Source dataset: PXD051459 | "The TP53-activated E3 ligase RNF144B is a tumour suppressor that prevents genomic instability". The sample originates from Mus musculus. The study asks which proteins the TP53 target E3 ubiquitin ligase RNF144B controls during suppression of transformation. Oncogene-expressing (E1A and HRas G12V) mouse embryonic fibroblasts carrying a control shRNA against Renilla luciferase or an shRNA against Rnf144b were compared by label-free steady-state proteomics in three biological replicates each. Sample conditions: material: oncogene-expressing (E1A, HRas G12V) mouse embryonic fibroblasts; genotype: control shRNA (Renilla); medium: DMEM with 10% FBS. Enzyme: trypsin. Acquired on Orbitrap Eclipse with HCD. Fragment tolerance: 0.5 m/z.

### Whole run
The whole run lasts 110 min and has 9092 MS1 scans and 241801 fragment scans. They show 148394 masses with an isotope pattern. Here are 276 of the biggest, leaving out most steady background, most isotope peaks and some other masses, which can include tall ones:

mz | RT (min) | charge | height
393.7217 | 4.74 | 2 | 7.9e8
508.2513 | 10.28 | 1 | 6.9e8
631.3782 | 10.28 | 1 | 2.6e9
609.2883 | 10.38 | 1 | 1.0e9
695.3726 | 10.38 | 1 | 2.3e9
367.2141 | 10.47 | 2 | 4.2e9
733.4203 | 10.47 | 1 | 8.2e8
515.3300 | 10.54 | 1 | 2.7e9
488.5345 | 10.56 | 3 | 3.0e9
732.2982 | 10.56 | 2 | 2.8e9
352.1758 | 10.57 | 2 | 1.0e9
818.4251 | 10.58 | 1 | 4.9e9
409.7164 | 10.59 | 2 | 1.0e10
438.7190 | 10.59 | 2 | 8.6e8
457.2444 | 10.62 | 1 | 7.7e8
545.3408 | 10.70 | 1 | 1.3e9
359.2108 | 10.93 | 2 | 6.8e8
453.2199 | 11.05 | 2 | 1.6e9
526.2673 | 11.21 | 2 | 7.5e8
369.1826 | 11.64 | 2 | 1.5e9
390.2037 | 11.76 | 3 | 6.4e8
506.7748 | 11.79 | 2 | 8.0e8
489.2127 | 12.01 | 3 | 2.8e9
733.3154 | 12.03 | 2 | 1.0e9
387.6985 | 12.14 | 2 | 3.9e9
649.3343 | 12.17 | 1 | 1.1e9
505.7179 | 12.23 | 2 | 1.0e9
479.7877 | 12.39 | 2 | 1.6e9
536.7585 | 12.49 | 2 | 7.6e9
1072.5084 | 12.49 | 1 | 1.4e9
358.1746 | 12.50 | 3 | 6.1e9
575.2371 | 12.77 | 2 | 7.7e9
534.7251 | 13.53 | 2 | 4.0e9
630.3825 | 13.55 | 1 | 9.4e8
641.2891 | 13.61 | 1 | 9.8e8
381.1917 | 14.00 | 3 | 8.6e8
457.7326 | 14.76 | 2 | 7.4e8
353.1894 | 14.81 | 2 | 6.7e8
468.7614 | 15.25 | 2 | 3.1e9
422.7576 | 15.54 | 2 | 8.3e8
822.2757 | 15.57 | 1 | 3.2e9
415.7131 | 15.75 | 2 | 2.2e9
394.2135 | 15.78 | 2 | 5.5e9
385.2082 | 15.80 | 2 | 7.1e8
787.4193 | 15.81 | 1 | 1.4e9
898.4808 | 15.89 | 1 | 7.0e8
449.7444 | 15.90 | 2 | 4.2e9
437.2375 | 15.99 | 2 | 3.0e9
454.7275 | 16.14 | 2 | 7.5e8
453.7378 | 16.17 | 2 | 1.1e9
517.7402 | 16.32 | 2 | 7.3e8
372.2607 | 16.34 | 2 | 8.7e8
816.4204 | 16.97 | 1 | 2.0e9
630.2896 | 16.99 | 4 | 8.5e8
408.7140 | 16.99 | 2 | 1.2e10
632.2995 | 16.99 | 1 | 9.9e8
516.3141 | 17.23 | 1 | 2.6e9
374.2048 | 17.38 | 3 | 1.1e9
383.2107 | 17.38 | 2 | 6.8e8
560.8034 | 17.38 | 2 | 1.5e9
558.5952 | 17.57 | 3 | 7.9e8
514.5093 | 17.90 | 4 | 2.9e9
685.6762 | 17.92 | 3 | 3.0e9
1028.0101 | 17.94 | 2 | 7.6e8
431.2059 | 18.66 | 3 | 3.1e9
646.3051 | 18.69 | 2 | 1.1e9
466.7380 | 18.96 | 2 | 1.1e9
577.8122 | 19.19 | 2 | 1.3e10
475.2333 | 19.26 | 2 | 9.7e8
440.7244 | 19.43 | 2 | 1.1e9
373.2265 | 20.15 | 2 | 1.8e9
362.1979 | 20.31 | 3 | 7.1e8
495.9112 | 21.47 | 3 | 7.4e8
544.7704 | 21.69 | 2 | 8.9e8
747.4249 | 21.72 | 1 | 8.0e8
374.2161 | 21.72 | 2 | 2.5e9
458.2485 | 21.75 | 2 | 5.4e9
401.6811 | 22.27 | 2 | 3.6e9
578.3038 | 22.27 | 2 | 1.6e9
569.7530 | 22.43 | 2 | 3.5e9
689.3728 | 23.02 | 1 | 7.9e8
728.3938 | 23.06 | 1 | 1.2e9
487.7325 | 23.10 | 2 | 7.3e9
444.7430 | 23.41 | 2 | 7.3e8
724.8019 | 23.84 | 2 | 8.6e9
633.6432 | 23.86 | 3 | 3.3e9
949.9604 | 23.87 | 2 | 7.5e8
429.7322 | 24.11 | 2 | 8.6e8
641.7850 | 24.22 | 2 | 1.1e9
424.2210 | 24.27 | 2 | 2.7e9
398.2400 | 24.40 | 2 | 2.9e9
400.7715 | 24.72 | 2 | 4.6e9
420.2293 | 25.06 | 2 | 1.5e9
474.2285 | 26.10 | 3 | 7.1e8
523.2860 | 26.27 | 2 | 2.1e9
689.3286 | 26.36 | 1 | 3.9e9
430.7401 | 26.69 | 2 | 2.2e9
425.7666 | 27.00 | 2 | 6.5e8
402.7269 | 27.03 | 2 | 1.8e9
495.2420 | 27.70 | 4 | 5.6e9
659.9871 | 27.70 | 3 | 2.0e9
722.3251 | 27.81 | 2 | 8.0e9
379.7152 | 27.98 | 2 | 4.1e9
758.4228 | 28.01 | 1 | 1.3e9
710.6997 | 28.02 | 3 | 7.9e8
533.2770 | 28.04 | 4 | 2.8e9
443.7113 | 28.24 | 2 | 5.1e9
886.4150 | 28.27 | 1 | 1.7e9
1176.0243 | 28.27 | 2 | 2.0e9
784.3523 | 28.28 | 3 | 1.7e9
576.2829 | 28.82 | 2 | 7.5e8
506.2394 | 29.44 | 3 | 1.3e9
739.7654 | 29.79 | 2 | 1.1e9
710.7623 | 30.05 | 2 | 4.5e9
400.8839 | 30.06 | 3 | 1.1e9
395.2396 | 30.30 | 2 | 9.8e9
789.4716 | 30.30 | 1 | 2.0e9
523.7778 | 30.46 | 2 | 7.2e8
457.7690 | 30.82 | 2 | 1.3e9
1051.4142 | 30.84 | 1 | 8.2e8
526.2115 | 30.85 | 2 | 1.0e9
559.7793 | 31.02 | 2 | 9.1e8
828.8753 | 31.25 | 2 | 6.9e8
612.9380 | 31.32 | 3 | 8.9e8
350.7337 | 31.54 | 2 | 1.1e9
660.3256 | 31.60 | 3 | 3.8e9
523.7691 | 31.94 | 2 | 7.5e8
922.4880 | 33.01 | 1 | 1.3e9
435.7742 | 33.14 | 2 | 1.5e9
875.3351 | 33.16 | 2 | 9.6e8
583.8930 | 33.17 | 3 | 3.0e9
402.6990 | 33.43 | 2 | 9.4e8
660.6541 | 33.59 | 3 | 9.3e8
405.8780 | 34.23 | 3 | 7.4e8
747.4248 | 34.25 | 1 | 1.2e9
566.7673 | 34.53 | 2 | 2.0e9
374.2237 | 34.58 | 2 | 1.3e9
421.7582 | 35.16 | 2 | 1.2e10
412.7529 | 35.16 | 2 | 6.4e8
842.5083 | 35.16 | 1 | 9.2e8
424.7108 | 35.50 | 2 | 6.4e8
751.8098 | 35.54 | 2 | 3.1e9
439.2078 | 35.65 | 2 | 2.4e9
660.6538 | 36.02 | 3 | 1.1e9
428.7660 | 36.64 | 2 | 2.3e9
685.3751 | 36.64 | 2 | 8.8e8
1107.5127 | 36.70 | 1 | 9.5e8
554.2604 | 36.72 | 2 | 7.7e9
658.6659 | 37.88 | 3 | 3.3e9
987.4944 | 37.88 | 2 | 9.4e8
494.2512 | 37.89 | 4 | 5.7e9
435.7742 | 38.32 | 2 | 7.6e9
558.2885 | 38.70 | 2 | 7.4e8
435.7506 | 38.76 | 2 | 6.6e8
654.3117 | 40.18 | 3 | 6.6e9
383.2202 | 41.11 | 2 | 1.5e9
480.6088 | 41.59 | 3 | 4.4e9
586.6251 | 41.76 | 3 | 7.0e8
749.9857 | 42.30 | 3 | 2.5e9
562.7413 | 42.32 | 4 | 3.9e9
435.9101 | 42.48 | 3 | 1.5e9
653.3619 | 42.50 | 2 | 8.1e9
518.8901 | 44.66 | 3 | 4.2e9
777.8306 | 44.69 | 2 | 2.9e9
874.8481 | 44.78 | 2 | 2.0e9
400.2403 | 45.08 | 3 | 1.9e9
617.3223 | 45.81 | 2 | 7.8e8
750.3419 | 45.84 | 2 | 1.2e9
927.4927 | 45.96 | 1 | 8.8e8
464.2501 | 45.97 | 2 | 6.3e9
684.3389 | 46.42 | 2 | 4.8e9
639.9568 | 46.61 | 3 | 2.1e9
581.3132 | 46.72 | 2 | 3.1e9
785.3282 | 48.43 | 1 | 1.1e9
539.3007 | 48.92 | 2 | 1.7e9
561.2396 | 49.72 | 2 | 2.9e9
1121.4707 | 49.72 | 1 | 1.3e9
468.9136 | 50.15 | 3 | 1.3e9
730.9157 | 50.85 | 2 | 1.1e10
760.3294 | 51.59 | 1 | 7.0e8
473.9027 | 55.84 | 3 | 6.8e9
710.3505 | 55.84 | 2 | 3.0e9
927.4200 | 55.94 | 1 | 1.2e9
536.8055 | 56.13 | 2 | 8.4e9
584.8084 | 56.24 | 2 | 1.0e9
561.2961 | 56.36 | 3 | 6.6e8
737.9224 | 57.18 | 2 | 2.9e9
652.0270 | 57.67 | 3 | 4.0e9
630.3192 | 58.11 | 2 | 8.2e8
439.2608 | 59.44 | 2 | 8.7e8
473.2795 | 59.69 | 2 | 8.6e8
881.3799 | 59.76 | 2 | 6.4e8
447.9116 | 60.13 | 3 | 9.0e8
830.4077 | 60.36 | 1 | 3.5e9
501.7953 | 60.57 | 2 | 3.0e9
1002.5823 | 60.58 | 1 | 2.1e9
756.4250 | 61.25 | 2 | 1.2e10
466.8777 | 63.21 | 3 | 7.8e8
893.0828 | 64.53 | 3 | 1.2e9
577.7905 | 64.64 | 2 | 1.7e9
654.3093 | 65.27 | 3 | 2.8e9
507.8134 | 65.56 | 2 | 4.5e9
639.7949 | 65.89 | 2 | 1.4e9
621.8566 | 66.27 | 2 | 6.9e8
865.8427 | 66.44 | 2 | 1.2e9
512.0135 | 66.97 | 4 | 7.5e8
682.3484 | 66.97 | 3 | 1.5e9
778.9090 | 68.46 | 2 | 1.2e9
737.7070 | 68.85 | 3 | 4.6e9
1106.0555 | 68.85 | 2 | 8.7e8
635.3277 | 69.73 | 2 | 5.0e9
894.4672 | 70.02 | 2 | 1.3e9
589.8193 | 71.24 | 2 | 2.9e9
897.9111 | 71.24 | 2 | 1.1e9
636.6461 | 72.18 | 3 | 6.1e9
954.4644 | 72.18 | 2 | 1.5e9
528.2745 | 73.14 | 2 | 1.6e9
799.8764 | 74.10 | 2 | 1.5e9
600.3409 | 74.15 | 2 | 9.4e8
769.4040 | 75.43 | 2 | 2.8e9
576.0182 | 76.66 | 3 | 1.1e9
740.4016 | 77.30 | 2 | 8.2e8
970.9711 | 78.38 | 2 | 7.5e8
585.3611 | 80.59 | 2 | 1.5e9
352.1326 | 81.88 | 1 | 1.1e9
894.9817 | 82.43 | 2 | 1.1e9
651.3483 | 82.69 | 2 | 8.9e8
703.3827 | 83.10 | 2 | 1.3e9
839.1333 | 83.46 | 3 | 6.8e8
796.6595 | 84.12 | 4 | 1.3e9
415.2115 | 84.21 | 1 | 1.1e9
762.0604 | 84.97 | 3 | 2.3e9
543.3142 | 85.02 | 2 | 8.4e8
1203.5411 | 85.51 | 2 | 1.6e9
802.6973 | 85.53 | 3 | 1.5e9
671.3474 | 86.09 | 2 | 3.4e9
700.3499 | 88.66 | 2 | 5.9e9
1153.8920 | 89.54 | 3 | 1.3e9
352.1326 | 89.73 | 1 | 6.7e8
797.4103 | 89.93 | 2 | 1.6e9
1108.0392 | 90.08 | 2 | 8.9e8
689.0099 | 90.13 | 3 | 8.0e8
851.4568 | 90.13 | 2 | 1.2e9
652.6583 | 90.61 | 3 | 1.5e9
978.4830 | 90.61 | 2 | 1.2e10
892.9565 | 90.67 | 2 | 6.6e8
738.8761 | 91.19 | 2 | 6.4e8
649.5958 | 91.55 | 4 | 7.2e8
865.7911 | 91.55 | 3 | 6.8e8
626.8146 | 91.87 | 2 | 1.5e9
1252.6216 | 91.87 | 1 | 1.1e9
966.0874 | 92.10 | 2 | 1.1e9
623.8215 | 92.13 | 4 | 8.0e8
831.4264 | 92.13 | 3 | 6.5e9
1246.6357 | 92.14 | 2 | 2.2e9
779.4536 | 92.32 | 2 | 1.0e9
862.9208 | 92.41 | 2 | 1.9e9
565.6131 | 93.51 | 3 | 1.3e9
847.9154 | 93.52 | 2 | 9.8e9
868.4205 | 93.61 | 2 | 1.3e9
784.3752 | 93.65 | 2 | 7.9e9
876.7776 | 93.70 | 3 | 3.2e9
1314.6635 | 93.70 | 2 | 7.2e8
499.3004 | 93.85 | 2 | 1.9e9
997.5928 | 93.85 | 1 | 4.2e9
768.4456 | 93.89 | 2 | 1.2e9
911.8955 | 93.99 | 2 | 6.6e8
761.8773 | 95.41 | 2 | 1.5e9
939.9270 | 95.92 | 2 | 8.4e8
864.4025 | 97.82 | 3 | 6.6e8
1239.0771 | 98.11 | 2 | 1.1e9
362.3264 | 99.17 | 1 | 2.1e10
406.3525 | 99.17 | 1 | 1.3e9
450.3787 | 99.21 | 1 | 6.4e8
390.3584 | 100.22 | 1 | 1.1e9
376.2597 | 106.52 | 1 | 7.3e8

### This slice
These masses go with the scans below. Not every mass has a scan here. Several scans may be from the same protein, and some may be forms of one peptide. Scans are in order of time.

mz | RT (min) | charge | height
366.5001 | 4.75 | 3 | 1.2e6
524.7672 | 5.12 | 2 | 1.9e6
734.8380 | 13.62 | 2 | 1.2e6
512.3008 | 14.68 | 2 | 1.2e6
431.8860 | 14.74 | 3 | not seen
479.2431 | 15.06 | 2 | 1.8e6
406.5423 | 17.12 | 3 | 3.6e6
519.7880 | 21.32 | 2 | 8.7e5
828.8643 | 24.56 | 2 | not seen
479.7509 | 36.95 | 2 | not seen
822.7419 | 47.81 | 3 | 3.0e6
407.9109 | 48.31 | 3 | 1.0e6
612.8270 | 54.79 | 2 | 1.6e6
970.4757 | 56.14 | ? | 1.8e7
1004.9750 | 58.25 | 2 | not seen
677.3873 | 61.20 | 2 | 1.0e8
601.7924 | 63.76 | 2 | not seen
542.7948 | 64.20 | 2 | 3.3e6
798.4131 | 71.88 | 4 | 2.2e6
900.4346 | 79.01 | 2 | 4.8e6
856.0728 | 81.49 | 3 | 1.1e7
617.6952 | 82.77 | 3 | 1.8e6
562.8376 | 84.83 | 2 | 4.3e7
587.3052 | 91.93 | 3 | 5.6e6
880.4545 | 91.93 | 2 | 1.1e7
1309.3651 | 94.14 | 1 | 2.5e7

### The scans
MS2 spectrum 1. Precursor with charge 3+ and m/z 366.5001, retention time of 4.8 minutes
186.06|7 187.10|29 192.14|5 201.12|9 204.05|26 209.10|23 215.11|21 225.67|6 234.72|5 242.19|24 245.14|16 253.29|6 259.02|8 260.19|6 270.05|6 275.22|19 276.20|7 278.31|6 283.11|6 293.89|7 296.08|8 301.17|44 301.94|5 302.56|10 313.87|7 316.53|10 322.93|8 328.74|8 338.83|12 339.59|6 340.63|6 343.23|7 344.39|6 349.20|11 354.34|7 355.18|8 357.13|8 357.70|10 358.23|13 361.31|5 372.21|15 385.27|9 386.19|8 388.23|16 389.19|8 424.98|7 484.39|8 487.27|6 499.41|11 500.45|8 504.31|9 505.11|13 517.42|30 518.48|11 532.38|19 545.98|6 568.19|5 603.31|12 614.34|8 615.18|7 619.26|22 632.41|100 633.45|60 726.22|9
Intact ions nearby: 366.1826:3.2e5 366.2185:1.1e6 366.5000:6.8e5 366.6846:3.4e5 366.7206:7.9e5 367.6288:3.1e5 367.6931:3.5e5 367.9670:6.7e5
Peptide call: AHSEADDAPGK
Reliability: 0.99
Close rivals: none found
Source protein: EGF domain-specific O-linked N-acetylglucosamine transferase (Eogt, Q8BYW9)
Matched peaks: {"187.10": "y2-NH3 or y4++", "204.05": "y2", "209.10": "b2", "296.08": "b3", "301.17": "y3", "372.21": "y4", "487.27": "y5", "726.22": "b7"}

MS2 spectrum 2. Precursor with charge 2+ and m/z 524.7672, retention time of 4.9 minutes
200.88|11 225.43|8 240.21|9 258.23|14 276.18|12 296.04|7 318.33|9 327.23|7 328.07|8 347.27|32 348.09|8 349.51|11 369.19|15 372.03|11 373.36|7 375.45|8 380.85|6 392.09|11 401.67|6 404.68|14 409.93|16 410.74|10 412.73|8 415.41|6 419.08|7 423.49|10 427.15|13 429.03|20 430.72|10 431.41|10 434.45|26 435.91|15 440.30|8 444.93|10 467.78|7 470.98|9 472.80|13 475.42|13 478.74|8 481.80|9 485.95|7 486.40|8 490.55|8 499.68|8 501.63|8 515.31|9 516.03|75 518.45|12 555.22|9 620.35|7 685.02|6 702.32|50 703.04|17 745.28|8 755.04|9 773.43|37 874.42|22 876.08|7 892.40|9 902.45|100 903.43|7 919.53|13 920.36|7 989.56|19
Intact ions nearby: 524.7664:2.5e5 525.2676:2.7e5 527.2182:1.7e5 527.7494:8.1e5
Peptide call: SSTASGGPGSLK
Reliability: 0.99
Close rivals: none found
Source protein: Splicing factor, arginine/serine-rich 19 (Scaf1, Q5U4C3)
Matched peaks: {"258.23": "b3-H2O", "276.18": "b3", "347.27": "y3", "516.03": "precursor-H2O++", "702.32": "y8 or b9", "773.43": "y9", "874.42": "y10", "902.45": "b11", "903.43": "b11 iso1"}

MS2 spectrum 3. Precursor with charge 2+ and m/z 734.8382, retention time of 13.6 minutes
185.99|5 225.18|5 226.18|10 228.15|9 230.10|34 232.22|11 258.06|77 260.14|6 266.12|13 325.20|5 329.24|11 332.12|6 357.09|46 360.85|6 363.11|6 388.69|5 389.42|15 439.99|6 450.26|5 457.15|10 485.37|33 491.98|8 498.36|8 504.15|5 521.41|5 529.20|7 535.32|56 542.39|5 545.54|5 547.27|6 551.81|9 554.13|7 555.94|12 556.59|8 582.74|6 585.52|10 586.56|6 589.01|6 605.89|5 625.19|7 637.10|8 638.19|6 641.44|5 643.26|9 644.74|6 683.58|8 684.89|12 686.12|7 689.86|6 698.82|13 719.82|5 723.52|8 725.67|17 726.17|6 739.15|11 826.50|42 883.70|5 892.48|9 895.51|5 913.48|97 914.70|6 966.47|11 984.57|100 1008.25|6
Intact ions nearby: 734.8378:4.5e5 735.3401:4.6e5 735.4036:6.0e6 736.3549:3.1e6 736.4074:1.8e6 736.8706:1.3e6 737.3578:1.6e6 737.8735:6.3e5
Peptide call: PC(cam)VQASSTSTSTSR
Reliability: 0.99
Close rivals: none found
Source protein: MORC family CW-type zinc finger protein 3 (Morc3, F7BJB9)
Matched peaks: {"230.10": "a2", "258.06": "b2", "329.24": "a3", "357.09": "b3", "363.11": "y3", "450.26": "y4", "457.15": "a4 or y9++", "485.37": "b4", "555.94": "b5", "625.19": "b6-H2O", "643.26": "b6", "725.67": "precursor-H2O++", "739.15": "y7", "826.50": "y8", "895.51": "y9-H2O", "913.48": "y9", "966.47": "y10-H2O", "984.57": "y10"}

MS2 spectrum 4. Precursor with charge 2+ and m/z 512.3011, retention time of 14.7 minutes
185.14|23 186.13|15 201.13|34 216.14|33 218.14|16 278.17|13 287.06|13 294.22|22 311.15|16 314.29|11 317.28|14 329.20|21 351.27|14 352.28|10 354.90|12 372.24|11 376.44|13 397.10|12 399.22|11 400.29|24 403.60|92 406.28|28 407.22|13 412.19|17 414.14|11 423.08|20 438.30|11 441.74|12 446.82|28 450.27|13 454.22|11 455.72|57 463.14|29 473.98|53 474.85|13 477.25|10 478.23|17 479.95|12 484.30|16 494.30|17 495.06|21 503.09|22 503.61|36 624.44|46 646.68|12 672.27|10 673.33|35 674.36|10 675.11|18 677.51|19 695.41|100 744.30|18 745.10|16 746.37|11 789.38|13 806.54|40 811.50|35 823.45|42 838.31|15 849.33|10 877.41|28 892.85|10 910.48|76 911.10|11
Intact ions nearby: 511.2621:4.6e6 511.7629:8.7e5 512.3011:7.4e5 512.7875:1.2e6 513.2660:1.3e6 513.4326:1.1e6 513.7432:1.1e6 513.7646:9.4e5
Peptide call: ISQALGHVAK
Reliability: 0.99
Close rivals: none found
Source protein: E3 ubiquitin-protein ligase RNF25 (Rnf25, Q9QZR0)
Matched peaks: {"201.13": "b2", "218.14": "y2", "311.15": "b3-H2O", "317.28": "y3", "329.20": "b3", "372.24": "a4", "400.29": "b4", "454.22": "y4", "455.72": "y9++", "494.30": "y5-NH3", "503.61": "precursor-H2O++", "624.44": "y6", "695.41": "y7", "806.54": "b8", "823.45": "y8", "877.41": "b9", "910.48": "y9"}

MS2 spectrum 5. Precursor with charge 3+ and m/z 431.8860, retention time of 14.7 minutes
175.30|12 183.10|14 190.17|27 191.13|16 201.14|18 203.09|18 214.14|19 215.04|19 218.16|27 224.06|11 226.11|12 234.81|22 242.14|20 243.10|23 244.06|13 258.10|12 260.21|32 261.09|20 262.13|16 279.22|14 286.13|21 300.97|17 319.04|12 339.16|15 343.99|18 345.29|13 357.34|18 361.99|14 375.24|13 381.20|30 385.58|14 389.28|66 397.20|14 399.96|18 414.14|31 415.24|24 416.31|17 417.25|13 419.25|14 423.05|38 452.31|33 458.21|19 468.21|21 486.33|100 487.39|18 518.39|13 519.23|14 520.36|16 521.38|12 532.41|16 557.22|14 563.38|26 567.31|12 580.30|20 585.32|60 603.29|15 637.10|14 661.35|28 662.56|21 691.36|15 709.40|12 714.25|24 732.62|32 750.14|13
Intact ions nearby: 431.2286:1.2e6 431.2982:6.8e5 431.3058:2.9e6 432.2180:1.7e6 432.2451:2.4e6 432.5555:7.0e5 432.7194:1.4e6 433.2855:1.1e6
Peptide call: ERAEVEQAYAK
Reliability: 0.99
Close rivals: none found
Source protein: Cdc42-interacting protein 4 (Trip10, Q8CJ53)
Matched peaks: {"201.14": "y2-NH3", "218.16": "y2", "286.13": "b2", "339.16": "b3-H2O", "381.20": "y3", "389.28": "y10+++", "452.31": "y4", "468.21": "b4-H2O", "486.33": "b4", "487.39": "b4 iso1", "580.30": "y5", "585.32": "b5", "709.40": "y6", "714.25": "b6"}

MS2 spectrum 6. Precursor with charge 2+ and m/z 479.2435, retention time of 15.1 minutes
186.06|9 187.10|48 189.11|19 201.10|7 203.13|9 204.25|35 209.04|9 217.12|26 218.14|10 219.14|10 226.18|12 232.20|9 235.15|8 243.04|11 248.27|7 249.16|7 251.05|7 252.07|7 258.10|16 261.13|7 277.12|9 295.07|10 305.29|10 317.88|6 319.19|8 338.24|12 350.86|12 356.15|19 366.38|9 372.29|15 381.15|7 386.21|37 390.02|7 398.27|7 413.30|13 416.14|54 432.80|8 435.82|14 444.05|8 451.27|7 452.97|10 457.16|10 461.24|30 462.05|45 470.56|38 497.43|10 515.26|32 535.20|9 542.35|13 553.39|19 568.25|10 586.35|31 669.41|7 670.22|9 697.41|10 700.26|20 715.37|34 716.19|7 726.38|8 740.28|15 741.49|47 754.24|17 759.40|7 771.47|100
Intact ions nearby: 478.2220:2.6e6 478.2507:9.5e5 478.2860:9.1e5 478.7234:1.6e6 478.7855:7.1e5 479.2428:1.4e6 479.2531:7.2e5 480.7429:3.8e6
Peptide call: SVAFHPDGK
Reliability: 0.99
Close rivals: none found
Source protein: Eukaryotic translation initiation factor 3 subunit I (Eif3i, Q9QZD9)
Matched peaks: {"186.06": "y2-H2O", "187.10": "b2", "204.25": "y2", "258.10": "b3", "277.12": "y5++", "319.19": "y3", "350.86": "y6++", "386.21": "y7++", "398.27": "y4-H2O", "416.14": "y4", "435.82": "y8++", "470.56": "precursor-H2O++", "542.35": "b5", "553.39": "y5", "700.26": "y6", "754.24": "b7", "771.47": "y7"}

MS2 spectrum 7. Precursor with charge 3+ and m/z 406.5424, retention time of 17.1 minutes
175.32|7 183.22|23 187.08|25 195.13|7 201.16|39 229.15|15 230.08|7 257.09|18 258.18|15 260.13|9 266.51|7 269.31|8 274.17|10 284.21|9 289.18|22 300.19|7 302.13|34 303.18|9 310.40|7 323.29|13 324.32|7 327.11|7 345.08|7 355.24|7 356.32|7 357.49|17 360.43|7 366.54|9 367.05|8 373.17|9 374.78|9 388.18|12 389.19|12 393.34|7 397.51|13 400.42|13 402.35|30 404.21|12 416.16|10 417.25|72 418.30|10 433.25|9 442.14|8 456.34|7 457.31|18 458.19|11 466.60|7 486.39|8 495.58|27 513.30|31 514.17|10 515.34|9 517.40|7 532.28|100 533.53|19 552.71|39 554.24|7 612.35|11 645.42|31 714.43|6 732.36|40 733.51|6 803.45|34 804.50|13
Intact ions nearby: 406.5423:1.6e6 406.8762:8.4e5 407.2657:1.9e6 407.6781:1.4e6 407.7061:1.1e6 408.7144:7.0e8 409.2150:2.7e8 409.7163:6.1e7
Peptide call: LDGEASIN(deam)NRK
Reliability: 0.75
Close rivals: LDGEASINN(deam)RK (prob. 0.20)
Source protein: Activator of 90 kDa heat shock protein ATPase homolog 1 (Ahsa1, Q8BK64)
Matched peaks for the first candidate: {"201.16": "a2", "229.15": "b2", "303.18": "y2", "323.29": "y5++", "367.05": "y6++", "402.35": "y7++", "417.25": "y3", "418.30": "y3 iso1", "495.58": "y9++", "532.28": "y4", "552.71": "y10++", "645.42": "y5", "714.43": "y6-H2O", "732.36": "y6", "733.51": "y6 iso1", "803.45": "y7", "804.50": "y7 iso1"}

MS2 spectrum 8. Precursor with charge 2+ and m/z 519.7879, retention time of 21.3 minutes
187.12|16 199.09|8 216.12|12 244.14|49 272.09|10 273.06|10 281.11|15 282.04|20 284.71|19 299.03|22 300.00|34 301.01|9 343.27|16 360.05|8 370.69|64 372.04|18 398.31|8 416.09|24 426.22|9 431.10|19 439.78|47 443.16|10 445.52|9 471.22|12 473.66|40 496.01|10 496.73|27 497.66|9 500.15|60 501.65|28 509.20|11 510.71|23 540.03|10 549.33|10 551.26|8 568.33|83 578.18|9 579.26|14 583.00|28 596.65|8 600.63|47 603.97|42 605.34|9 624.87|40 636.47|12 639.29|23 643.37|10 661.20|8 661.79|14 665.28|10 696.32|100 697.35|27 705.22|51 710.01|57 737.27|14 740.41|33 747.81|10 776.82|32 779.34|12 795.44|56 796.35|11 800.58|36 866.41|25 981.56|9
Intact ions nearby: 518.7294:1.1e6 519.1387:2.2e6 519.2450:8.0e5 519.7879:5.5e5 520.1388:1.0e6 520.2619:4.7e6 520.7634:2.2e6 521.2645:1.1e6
Peptide call: SGVVGAPQPAR
Reliability: 0.99
Close rivals: none found
Source protein: Apoptosis regulatory protein Siva (Siva1, O54926)
Matched peaks: {"216.12": "a3", "244.14": "b3", "284.71": "y5++", "343.27": "y3 or b4", "398.31": "y8++", "471.22": "y4 or b6", "510.71": "precursor-H2O++", "568.33": "y5", "639.29": "y6", "696.32": "y7 or b8", "795.44": "y8", "796.35": "y8 iso1"}

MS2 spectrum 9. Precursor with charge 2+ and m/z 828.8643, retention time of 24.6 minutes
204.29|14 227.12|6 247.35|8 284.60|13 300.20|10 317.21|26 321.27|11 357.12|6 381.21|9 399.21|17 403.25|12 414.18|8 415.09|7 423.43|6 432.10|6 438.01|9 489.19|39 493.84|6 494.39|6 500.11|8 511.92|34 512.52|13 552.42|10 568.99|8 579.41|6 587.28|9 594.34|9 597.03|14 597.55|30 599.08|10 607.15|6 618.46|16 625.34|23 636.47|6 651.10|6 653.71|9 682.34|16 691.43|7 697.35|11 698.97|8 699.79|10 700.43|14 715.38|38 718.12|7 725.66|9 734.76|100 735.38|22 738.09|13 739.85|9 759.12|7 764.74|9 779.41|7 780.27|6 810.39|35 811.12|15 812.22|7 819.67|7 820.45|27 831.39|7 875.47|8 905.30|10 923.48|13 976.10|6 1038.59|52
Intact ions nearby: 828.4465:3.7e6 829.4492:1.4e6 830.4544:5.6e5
Peptide call: STPAMMN(deam)GQGSTTASSK
Reliability: 0.30
Close rivals: something unlisted (prob. 0.70)
Source protein: Zinc finger protein AEBP2 (Aebp2, Q9Z248), if the peptide is right
Matched peaks: {"321.27": "y3", "357.12": "b4", "594.34": "y6", "651.10": "y13++", "734.76": "y15++", "923.48": "y10", "1038.59": "y11"}

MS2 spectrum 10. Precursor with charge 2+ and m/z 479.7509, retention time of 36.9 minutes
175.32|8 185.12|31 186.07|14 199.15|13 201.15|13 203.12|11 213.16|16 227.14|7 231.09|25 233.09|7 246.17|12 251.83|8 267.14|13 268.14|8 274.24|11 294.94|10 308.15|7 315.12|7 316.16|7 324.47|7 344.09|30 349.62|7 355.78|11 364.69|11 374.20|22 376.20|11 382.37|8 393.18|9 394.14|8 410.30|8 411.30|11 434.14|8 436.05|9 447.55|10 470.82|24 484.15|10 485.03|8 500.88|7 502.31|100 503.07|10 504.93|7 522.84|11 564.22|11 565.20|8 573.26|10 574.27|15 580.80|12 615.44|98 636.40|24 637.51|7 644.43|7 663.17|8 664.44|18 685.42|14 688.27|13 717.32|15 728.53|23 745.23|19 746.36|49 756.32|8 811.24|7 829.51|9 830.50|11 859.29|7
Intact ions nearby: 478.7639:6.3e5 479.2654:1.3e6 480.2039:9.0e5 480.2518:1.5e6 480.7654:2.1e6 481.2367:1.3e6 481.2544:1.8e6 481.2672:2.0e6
Peptide call: DDLLQQAR
Reliability: 0.99
Close rivals: none found
Source protein: Isoform 2 of E3 ubiquitin-protein ligase AMFR (Amfr, Q9R049-2) (or a close relative)
Matched peaks: {"203.12": "a2", "213.16": "b2-H2O", "231.09": "b2", "246.17": "y2", "251.83": "y4++", "308.15": "y5++", "316.16": "a3", "344.09": "b3", "374.20": "y3", "470.82": "precursor-H2O++", "502.31": "y4", "615.44": "y5", "685.42": "a6", "728.53": "y6", "756.32": "a7"}

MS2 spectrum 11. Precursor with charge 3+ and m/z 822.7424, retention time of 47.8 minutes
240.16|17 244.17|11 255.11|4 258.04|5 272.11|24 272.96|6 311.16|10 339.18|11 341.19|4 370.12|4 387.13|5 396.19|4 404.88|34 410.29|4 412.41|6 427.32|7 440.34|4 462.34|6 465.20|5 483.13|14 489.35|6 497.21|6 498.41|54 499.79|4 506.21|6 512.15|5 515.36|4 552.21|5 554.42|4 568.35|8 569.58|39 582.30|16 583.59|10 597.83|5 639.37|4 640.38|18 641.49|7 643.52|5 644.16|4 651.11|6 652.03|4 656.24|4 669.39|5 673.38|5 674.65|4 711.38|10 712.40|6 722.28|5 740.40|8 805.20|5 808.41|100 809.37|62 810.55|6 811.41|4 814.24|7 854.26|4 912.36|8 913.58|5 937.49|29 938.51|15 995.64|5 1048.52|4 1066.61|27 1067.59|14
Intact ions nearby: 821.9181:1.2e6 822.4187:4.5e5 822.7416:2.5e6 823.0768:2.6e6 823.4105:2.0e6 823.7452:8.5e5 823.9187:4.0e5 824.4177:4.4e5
Peptide call: TAAPAAVSAATTTSAQEEPAAAPEPR
Reliability: 0.99
Close rivals: none found
Source protein: Serine/arginine repetitive matrix protein 1 (Srrm1, Q52KI8)
Matched peaks: {"244.17": "b3", "255.11": "y2-NH3", "272.11": "y2", "341.19": "b4", "404.88": "y8++", "483.13": "b6", "498.41": "y4", "582.30": "b7", "597.83": "y11++", "640.38": "y6", "641.49": "y6 iso1", "669.39": "b8", "711.38": "y7", "740.40": "b9", "808.41": "y8", "809.37": "y8 iso1", "912.36": "b11", "937.49": "y9", "938.51": "y9 iso1", "1048.52": "y10-H2O", "1066.61": "y10", "1067.59": "y10 iso1"}

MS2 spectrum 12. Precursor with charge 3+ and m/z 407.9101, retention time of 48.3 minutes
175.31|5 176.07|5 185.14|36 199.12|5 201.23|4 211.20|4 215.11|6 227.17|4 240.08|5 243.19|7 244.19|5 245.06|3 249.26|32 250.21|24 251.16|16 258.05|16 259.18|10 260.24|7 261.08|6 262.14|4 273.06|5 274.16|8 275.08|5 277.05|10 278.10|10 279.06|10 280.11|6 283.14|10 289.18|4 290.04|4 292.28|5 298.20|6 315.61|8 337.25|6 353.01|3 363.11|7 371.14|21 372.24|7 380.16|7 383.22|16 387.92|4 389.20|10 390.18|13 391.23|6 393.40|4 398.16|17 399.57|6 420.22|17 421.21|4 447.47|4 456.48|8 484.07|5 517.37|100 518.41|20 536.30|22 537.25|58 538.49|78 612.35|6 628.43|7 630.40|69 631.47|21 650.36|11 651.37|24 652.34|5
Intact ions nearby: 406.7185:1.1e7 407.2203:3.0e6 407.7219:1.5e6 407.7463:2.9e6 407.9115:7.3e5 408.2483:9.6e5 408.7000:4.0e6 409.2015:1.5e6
Peptide call: unidentified

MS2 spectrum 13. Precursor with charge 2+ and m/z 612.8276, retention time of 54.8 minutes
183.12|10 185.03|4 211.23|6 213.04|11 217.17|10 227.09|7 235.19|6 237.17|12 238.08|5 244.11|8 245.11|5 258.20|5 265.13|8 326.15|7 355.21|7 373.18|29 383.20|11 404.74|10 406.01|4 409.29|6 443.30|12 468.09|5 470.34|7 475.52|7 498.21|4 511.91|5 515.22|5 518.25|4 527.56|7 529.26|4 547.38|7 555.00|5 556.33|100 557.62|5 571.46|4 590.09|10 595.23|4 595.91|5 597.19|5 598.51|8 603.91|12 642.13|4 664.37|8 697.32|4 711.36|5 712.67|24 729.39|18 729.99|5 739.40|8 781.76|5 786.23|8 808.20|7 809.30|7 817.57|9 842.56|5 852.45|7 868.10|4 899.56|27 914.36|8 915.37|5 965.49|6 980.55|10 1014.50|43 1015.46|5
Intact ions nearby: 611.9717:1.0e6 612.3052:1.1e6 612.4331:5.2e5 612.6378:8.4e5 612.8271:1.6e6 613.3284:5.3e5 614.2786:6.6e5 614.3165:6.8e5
Peptide call: LPDGIDQLPEK
Reliability: 0.99
Close rivals: none found
Source protein: MORC family CW-type zinc finger protein 3 (Morc3, F7BJB9)
Matched peaks: {"183.12": "a2", "211.23": "b2", "258.20": "y2-H2O", "326.15": "b3", "373.18": "y3", "383.20": "b4", "556.33": "y10++", "603.91": "precursor-H2O++", "729.39": "y6", "739.40": "b7", "842.56": "y7", "852.45": "b8", "899.56": "y8", "1014.50": "y9", "1015.46": "y9 iso1"}

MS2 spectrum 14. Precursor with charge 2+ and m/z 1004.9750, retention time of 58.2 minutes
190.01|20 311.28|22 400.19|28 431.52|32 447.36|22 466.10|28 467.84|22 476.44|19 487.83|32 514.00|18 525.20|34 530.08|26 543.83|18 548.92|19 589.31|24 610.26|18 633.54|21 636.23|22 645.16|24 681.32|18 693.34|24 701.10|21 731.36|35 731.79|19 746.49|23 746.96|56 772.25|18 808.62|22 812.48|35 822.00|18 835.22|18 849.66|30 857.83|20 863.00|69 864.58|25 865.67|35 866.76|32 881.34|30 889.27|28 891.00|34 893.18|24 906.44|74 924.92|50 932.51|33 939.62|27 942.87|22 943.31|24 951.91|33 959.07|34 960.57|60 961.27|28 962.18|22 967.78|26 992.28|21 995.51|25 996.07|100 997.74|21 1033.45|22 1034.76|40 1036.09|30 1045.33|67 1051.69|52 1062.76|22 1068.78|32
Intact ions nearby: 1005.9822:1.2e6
Peptide call: VNESSHYDLAFTDVHFK
Reliability: 0.98
Close rivals: none found
Source protein: Tripeptidyl-peptidase 2 (Tpp2, Q64514)
Matched peaks: {"431.52": "y3", "636.23": "b6-H2O", "746.49": "y6", "746.96": "y12++", "932.51": "b8", "996.07": "precursor-H2O++"}

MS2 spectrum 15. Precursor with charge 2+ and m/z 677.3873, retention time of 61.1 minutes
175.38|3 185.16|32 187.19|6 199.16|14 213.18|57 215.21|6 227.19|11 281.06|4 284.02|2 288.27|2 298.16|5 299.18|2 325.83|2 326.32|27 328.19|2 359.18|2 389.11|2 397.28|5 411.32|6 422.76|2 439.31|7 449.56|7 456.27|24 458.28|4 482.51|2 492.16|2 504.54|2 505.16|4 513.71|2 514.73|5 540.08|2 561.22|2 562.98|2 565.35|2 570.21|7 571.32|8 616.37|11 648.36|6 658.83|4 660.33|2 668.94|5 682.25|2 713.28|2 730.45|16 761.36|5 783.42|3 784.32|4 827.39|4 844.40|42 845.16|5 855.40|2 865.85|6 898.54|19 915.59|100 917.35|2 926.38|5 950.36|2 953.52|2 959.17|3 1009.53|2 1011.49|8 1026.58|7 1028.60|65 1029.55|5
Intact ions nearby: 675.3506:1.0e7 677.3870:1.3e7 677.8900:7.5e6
Peptide call: LVILANNC(cam)PALR
Reliability: 0.99
Close rivals: none found
Source protein: Large ribosomal subunit protein eL30 (Rpl30, P62889)
Matched peaks: {"185.16": "a2", "213.18": "b2", "288.27": "y2", "326.32": "b3", "359.18": "y3", "411.32": "a4", "456.27": "y4", "458.28": "y8++", "482.51": "a5", "571.32": "y10++", "616.37": "y5", "730.45": "y6", "827.39": "y7-NH3", "844.40": "y7", "898.54": "b8", "915.59": "y8", "1011.49": "y9-NH3", "1028.60": "y9", "1029.55": "y9 iso1"}

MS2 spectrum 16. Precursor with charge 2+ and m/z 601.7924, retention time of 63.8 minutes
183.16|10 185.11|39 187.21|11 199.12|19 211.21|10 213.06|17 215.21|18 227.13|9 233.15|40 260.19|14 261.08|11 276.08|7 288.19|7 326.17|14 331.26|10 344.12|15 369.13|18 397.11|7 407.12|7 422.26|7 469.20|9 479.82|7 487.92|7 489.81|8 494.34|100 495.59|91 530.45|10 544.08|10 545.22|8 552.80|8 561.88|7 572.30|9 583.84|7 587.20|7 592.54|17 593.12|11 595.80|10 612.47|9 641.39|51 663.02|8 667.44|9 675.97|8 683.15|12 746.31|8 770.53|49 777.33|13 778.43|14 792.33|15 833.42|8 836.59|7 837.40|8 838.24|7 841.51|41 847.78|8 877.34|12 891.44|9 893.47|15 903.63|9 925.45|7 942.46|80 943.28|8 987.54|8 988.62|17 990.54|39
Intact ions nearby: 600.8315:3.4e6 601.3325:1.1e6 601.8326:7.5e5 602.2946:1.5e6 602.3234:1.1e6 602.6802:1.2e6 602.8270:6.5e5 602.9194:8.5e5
Peptide call: EMTAEFYALK
Reliability: 0.99
Close rivals: none found
Source protein: Transformation/transcription domain-associated protein (Trrap, Q80YV3)
Matched peaks: {"233.15": "a2", "260.19": "y2", "261.08": "b2", "331.26": "y3", "344.12": "b3-H2O", "494.34": "y4", "641.39": "y5", "770.53": "y6", "841.51": "y7", "942.46": "y8"}

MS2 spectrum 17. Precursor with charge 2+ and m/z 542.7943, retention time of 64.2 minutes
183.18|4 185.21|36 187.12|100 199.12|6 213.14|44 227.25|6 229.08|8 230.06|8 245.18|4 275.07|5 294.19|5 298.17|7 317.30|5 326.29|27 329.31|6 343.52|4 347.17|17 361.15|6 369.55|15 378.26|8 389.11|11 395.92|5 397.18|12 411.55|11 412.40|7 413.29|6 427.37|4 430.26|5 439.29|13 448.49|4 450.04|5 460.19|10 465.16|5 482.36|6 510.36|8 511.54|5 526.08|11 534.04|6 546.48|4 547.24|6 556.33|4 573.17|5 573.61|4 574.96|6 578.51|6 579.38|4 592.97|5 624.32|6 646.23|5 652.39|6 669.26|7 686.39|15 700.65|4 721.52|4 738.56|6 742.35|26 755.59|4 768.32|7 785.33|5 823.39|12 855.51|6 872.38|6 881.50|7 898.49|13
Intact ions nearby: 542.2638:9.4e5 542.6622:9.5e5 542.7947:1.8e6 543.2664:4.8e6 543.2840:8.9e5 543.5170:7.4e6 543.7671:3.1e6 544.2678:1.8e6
Against scan 15, this peptide measures about 269.19 Da lighter. Recurring here: that scan's b2, b3 and b8. Moved by the same mass: that scan's y4 to 187.12 (y2 here), y5 to 347.17 (y3 here), y8 to 646.23 (y6 here).
Peptide call: LVILANNC(cam)PA
Reliability: 0.99
Close rivals: none found
Source protein: Large ribosomal subunit protein eL30 (Rpl30, P62889)
Matched peaks: {"185.21": "a2", "187.12": "y2", "213.14": "b2", "298.17": "a3", "326.29": "b3", "347.17": "y3", "439.29": "b4", "482.36": "a5", "510.36": "b5", "624.32": "b6", "646.23": "y6", "721.52": "b7-NH3", "738.56": "b7", "742.35": "y7-NH3", "855.51": "y8-NH3", "872.38": "y8", "881.50": "b8-NH3", "898.49": "b8"}

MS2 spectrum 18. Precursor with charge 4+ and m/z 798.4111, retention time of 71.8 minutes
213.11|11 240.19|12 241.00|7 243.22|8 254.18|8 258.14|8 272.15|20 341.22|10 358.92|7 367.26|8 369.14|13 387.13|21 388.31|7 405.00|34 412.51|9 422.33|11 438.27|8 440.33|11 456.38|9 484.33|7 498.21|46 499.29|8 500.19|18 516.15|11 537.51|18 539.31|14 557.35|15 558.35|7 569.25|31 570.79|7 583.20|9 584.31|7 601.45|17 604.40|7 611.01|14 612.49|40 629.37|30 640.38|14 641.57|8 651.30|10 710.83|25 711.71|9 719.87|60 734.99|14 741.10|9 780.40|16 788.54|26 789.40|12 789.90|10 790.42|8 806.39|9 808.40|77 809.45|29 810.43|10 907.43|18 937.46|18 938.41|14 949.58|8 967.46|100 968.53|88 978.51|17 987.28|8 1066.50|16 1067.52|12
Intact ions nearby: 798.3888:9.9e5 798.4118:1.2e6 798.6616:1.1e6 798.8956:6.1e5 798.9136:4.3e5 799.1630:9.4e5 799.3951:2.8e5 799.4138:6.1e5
Compared with scan 11, this peptide measures about 724.41 Da heavier. The peaks in common include that scan's y4, y6, y8, y8++, y9 and y10.
Peptide call: AVTIATPATAAPAAVSAATTTSAQEEPAAAPEPR
Reliability: 0.90
Close rivals: none found
Source protein: Serine/arginine repetitive matrix protein 1 (Srrm1, Q52KI8)
Matched peaks: {"254.18": "b3-H2O or y2-H2O", "272.15": "y2 or b3", "367.26": "b4-H2O", "405.00": "y8++", "438.27": "b5-H2O", "456.38": "b5", "498.21": "y4", "499.29": "y4 iso1", "539.31": "b6-H2O", "557.35": "b6", "558.35": "b6 iso1", "569.25": "y5", "604.40": "b14++", "640.38": "y6", "808.40": "y8", "809.45": "y8 iso1", "937.46": "y9", "938.41": "y9 iso1", "1066.50": "y10", "1067.52": "y10 iso1"}

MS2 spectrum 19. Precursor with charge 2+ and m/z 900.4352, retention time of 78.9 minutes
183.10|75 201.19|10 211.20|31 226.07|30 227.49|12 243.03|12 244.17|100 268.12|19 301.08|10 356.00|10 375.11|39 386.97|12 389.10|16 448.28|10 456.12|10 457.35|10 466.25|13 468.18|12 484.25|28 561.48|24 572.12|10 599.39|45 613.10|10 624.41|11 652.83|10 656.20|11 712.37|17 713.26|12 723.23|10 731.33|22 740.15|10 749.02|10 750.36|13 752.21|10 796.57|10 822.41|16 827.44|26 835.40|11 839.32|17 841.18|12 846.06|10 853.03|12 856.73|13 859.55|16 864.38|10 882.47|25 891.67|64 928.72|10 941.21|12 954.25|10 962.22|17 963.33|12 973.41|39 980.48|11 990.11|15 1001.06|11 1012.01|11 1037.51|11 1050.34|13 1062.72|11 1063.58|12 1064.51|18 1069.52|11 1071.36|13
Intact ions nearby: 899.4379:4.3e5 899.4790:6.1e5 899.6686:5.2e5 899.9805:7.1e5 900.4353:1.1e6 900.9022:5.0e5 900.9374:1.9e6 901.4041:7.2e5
Peptide call: PLGSEDIDNQGLWMPK
Reliability: 0.99
Close rivals: none found
Source protein: MKIAA0187 protein (Bms1, Q6ZQH0)
Matched peaks: {"183.10": "a2", "211.20": "b2", "226.07": "y2-H2O", "244.17": "y2", "268.12": "b3", "375.11": "y3", "466.25": "b5-H2O", "484.25": "b5", "561.48": "y4", "599.39": "b6", "712.37": "b7", "731.33": "y6", "827.44": "b8", "859.55": "y7", "891.67": "precursor-H2O++", "973.41": "y8", "1069.52": "b10"}

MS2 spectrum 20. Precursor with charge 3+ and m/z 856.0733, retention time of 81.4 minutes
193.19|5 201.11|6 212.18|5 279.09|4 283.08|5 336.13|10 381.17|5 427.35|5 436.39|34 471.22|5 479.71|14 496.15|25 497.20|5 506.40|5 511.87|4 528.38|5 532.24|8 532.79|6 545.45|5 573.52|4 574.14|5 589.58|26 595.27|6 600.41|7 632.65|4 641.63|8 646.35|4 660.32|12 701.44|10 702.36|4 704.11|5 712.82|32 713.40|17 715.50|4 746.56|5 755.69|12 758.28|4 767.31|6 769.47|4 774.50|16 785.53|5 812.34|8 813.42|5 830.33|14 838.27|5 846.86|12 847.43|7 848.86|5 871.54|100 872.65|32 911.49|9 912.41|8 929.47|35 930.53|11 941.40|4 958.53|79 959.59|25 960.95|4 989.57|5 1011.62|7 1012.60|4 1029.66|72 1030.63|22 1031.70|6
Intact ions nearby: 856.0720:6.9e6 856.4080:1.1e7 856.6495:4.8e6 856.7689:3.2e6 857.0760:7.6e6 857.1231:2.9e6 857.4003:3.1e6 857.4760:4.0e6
Peptide call: EGLHYTEVC(cam)GYDIASPNAGPLFR
Reliability: 0.99
Close rivals: none found
Source protein: Tripeptidyl-peptidase 2 (Tpp2, Q64514)
Matched peaks: {"436.39": "y8++", "479.71": "y9++", "532.24": "y4", "589.58": "y5", "600.41": "b5", "660.32": "y6", "701.44": "b6", "702.36": "b6 iso1", "712.82": "b12++", "769.47": "b13++", "774.50": "y7", "830.33": "b7", "871.54": "y8", "872.65": "y8 iso1", "911.49": "b8-H2O", "929.47": "b8", "930.53": "b8 iso1", "958.53": "y9", "959.59": "y9 iso1", "989.57": "b18++", "1011.62": "y10-H2O", "1029.66": "y10", "1030.63": "y10 iso1"}

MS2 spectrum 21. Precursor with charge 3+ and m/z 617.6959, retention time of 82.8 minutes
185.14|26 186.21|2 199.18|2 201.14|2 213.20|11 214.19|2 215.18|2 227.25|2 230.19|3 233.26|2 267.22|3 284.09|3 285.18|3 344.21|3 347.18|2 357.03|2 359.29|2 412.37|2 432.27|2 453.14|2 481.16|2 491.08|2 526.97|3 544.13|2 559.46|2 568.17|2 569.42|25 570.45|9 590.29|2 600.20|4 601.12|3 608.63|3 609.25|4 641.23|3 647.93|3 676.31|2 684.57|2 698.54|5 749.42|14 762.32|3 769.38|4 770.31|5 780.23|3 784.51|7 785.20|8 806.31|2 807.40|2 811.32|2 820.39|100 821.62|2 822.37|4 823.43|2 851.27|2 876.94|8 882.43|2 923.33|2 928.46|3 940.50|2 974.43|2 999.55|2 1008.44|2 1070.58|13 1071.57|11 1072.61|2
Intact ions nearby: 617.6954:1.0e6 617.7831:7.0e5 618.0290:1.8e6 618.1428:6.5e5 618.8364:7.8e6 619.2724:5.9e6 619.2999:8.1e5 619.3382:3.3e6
Peptide call: VIAATN(deam)RVDILDPALLR
Reliability: 0.75
Close rivals: something unlisted (prob. 0.25)
Source protein: 26S proteasome regulatory subunit 6A (Psmc3, O88685), if the peptide is right
Matched peaks: {"185.14": "a2", "213.20": "b2", "284.09": "b3", "569.42": "y5", "570.45": "y5 iso1", "684.57": "y6", "698.54": "y12++", "749.42": "y13++", "784.51": "y14++", "820.39": "y15++"}

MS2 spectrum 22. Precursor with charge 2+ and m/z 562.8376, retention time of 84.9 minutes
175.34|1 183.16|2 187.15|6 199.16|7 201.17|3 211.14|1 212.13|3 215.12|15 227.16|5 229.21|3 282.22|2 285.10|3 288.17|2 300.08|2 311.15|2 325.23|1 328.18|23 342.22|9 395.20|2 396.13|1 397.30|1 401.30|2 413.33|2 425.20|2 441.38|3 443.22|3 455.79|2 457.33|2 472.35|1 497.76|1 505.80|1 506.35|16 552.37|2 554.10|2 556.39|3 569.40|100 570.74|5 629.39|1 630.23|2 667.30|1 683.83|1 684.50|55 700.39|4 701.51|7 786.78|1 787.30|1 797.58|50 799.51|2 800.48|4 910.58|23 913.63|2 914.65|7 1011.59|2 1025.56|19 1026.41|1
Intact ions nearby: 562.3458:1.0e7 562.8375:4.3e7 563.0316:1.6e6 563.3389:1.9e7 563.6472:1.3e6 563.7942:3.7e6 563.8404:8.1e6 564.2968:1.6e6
Peptide call: VDILDPALLR
Reliability: 0.99
Close rivals: none found
Source protein: 26S proteasome regulatory subunit 6A (Psmc3, O88685)
Matched peaks: {"187.15": "a2", "215.12": "b2", "300.08": "a3", "328.18": "b3", "401.30": "y3", "441.38": "b4", "556.39": "b5", "569.40": "y5", "684.50": "y6", "797.58": "y7", "910.58": "y8", "1025.56": "y9", "1026.41": "y9 iso1"}

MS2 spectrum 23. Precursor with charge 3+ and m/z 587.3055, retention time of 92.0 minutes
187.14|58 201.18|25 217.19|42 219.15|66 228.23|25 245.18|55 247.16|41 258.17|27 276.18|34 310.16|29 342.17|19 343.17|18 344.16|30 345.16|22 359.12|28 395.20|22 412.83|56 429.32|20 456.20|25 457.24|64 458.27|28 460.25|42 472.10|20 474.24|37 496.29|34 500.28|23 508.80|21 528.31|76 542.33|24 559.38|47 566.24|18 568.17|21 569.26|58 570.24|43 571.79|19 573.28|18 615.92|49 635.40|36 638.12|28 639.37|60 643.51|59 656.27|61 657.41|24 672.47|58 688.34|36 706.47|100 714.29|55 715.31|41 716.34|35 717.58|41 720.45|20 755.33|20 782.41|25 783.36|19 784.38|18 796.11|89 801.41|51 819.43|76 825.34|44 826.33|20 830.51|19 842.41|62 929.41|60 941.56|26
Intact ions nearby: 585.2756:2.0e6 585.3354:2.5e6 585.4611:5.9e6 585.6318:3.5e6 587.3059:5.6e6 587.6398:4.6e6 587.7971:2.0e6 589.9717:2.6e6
Peptide call: VFTTQELVQAFTHAPA
Reliability: 0.99
Close rivals: none found
Source protein: Activator of 90 kDa heat shock protein ATPase homolog 1 (Ahsa1, Q8BK64)
Matched peaks: {"187.14": "y2", "219.15": "a2", "247.16": "b2", "258.17": "y3", "395.20": "y4", "460.25": "b8++", "496.29": "y5", "559.38": "b10++", "643.51": "y6", "656.27": "y12++", "706.47": "b6", "714.29": "y7", "819.43": "b7", "842.41": "y8", "941.56": "y9"}

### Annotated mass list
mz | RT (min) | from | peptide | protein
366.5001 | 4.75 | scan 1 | AHSEADDAPGK | Eogt
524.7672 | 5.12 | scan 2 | SSTASGGPGSLK | Scaf1
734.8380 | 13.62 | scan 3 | PC(cam)VQASSTSTSTSR | Morc3
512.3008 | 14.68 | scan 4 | ISQALGHVAK | Rnf25
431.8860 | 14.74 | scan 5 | ERAEVEQAYAK | Trip10
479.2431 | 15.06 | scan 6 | SVAFHPDGK | Eif3i
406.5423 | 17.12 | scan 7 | LDGEASIN(deam)NRK (site uncertain) | Ahsa1
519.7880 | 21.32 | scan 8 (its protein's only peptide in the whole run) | SGVVGAPQPAR | Siva1 (rests on one peptide)
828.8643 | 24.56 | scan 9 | STPAMMN(deam)GQGSTTASSK (only a guess) | Aebp2, if the peptide is right
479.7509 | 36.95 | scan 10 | DDLLQQAR | Amfr (or a close relative)
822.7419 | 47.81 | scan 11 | TAAPAAVSAATTTSAQEEPAAAPEPR | Srrm1
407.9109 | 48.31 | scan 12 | unknown | -
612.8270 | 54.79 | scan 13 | LPDGIDQLPEK | Morc3
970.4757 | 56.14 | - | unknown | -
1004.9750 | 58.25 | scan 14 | VNESSHYDLAFTDVHFK | Tpp2
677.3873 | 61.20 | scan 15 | LVILANNC(cam)PALR | Rpl30
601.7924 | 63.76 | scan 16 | EMTAEFYALK | Trrap
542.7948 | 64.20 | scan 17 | LVILANNC(cam)PA | Rpl30
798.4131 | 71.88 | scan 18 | AVTIATPATAAPAAVSAATTTSAQEEPAAAPEPR | Srrm1
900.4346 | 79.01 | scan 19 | PLGSEDIDNQGLWMPK | Bms1
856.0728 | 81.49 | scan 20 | EGLHYTEVC(cam)GYDIASPNAGPLFR | Tpp2
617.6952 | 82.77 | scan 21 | VIAATN(deam)RVDILDPALLR (uncertain) | Psmc3, if the peptide is right
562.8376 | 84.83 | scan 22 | VDILDPALLR | Psmc3
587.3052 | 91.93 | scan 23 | VFTTQELVQAFTHAPA | Ahsa1
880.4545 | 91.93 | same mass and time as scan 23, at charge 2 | VFTTQELVQAFTHAPA | Ahsa1
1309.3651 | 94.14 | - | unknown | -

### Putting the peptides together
- Scans 3 and 13: 2 peptides of MORC family CW-type zinc finger protein 3 (Morc3, F7BJB9). These scans cover residues 422-432 and 625-638 of its 942 residues.
- Scans 7 and 23: 2 peptides of Activator of 90 kDa heat shock protein ATPase homolog 1 (Ahsa1, Q8BK64). These scans cover residues 64-74 and 225-240 of its 338 residues.
- Scans 11 and 18: 2 peptides of Serine/arginine repetitive matrix protein 1 (Srrm1, Q52KI8). These scans cover residues 877-910 of its 946 residues.
- Scans 14 and 20: 2 peptides of Tripeptidyl-peptidase 2 (Tpp2, Q64514). These scans cover residues 606-628 and 639-655 of its 1262 residues.
- Scans 15 and 17: 2 peptides of Large ribosomal subunit protein eL30 (Rpl30, P62889). These scans cover residues 45-56 of its 115 residues.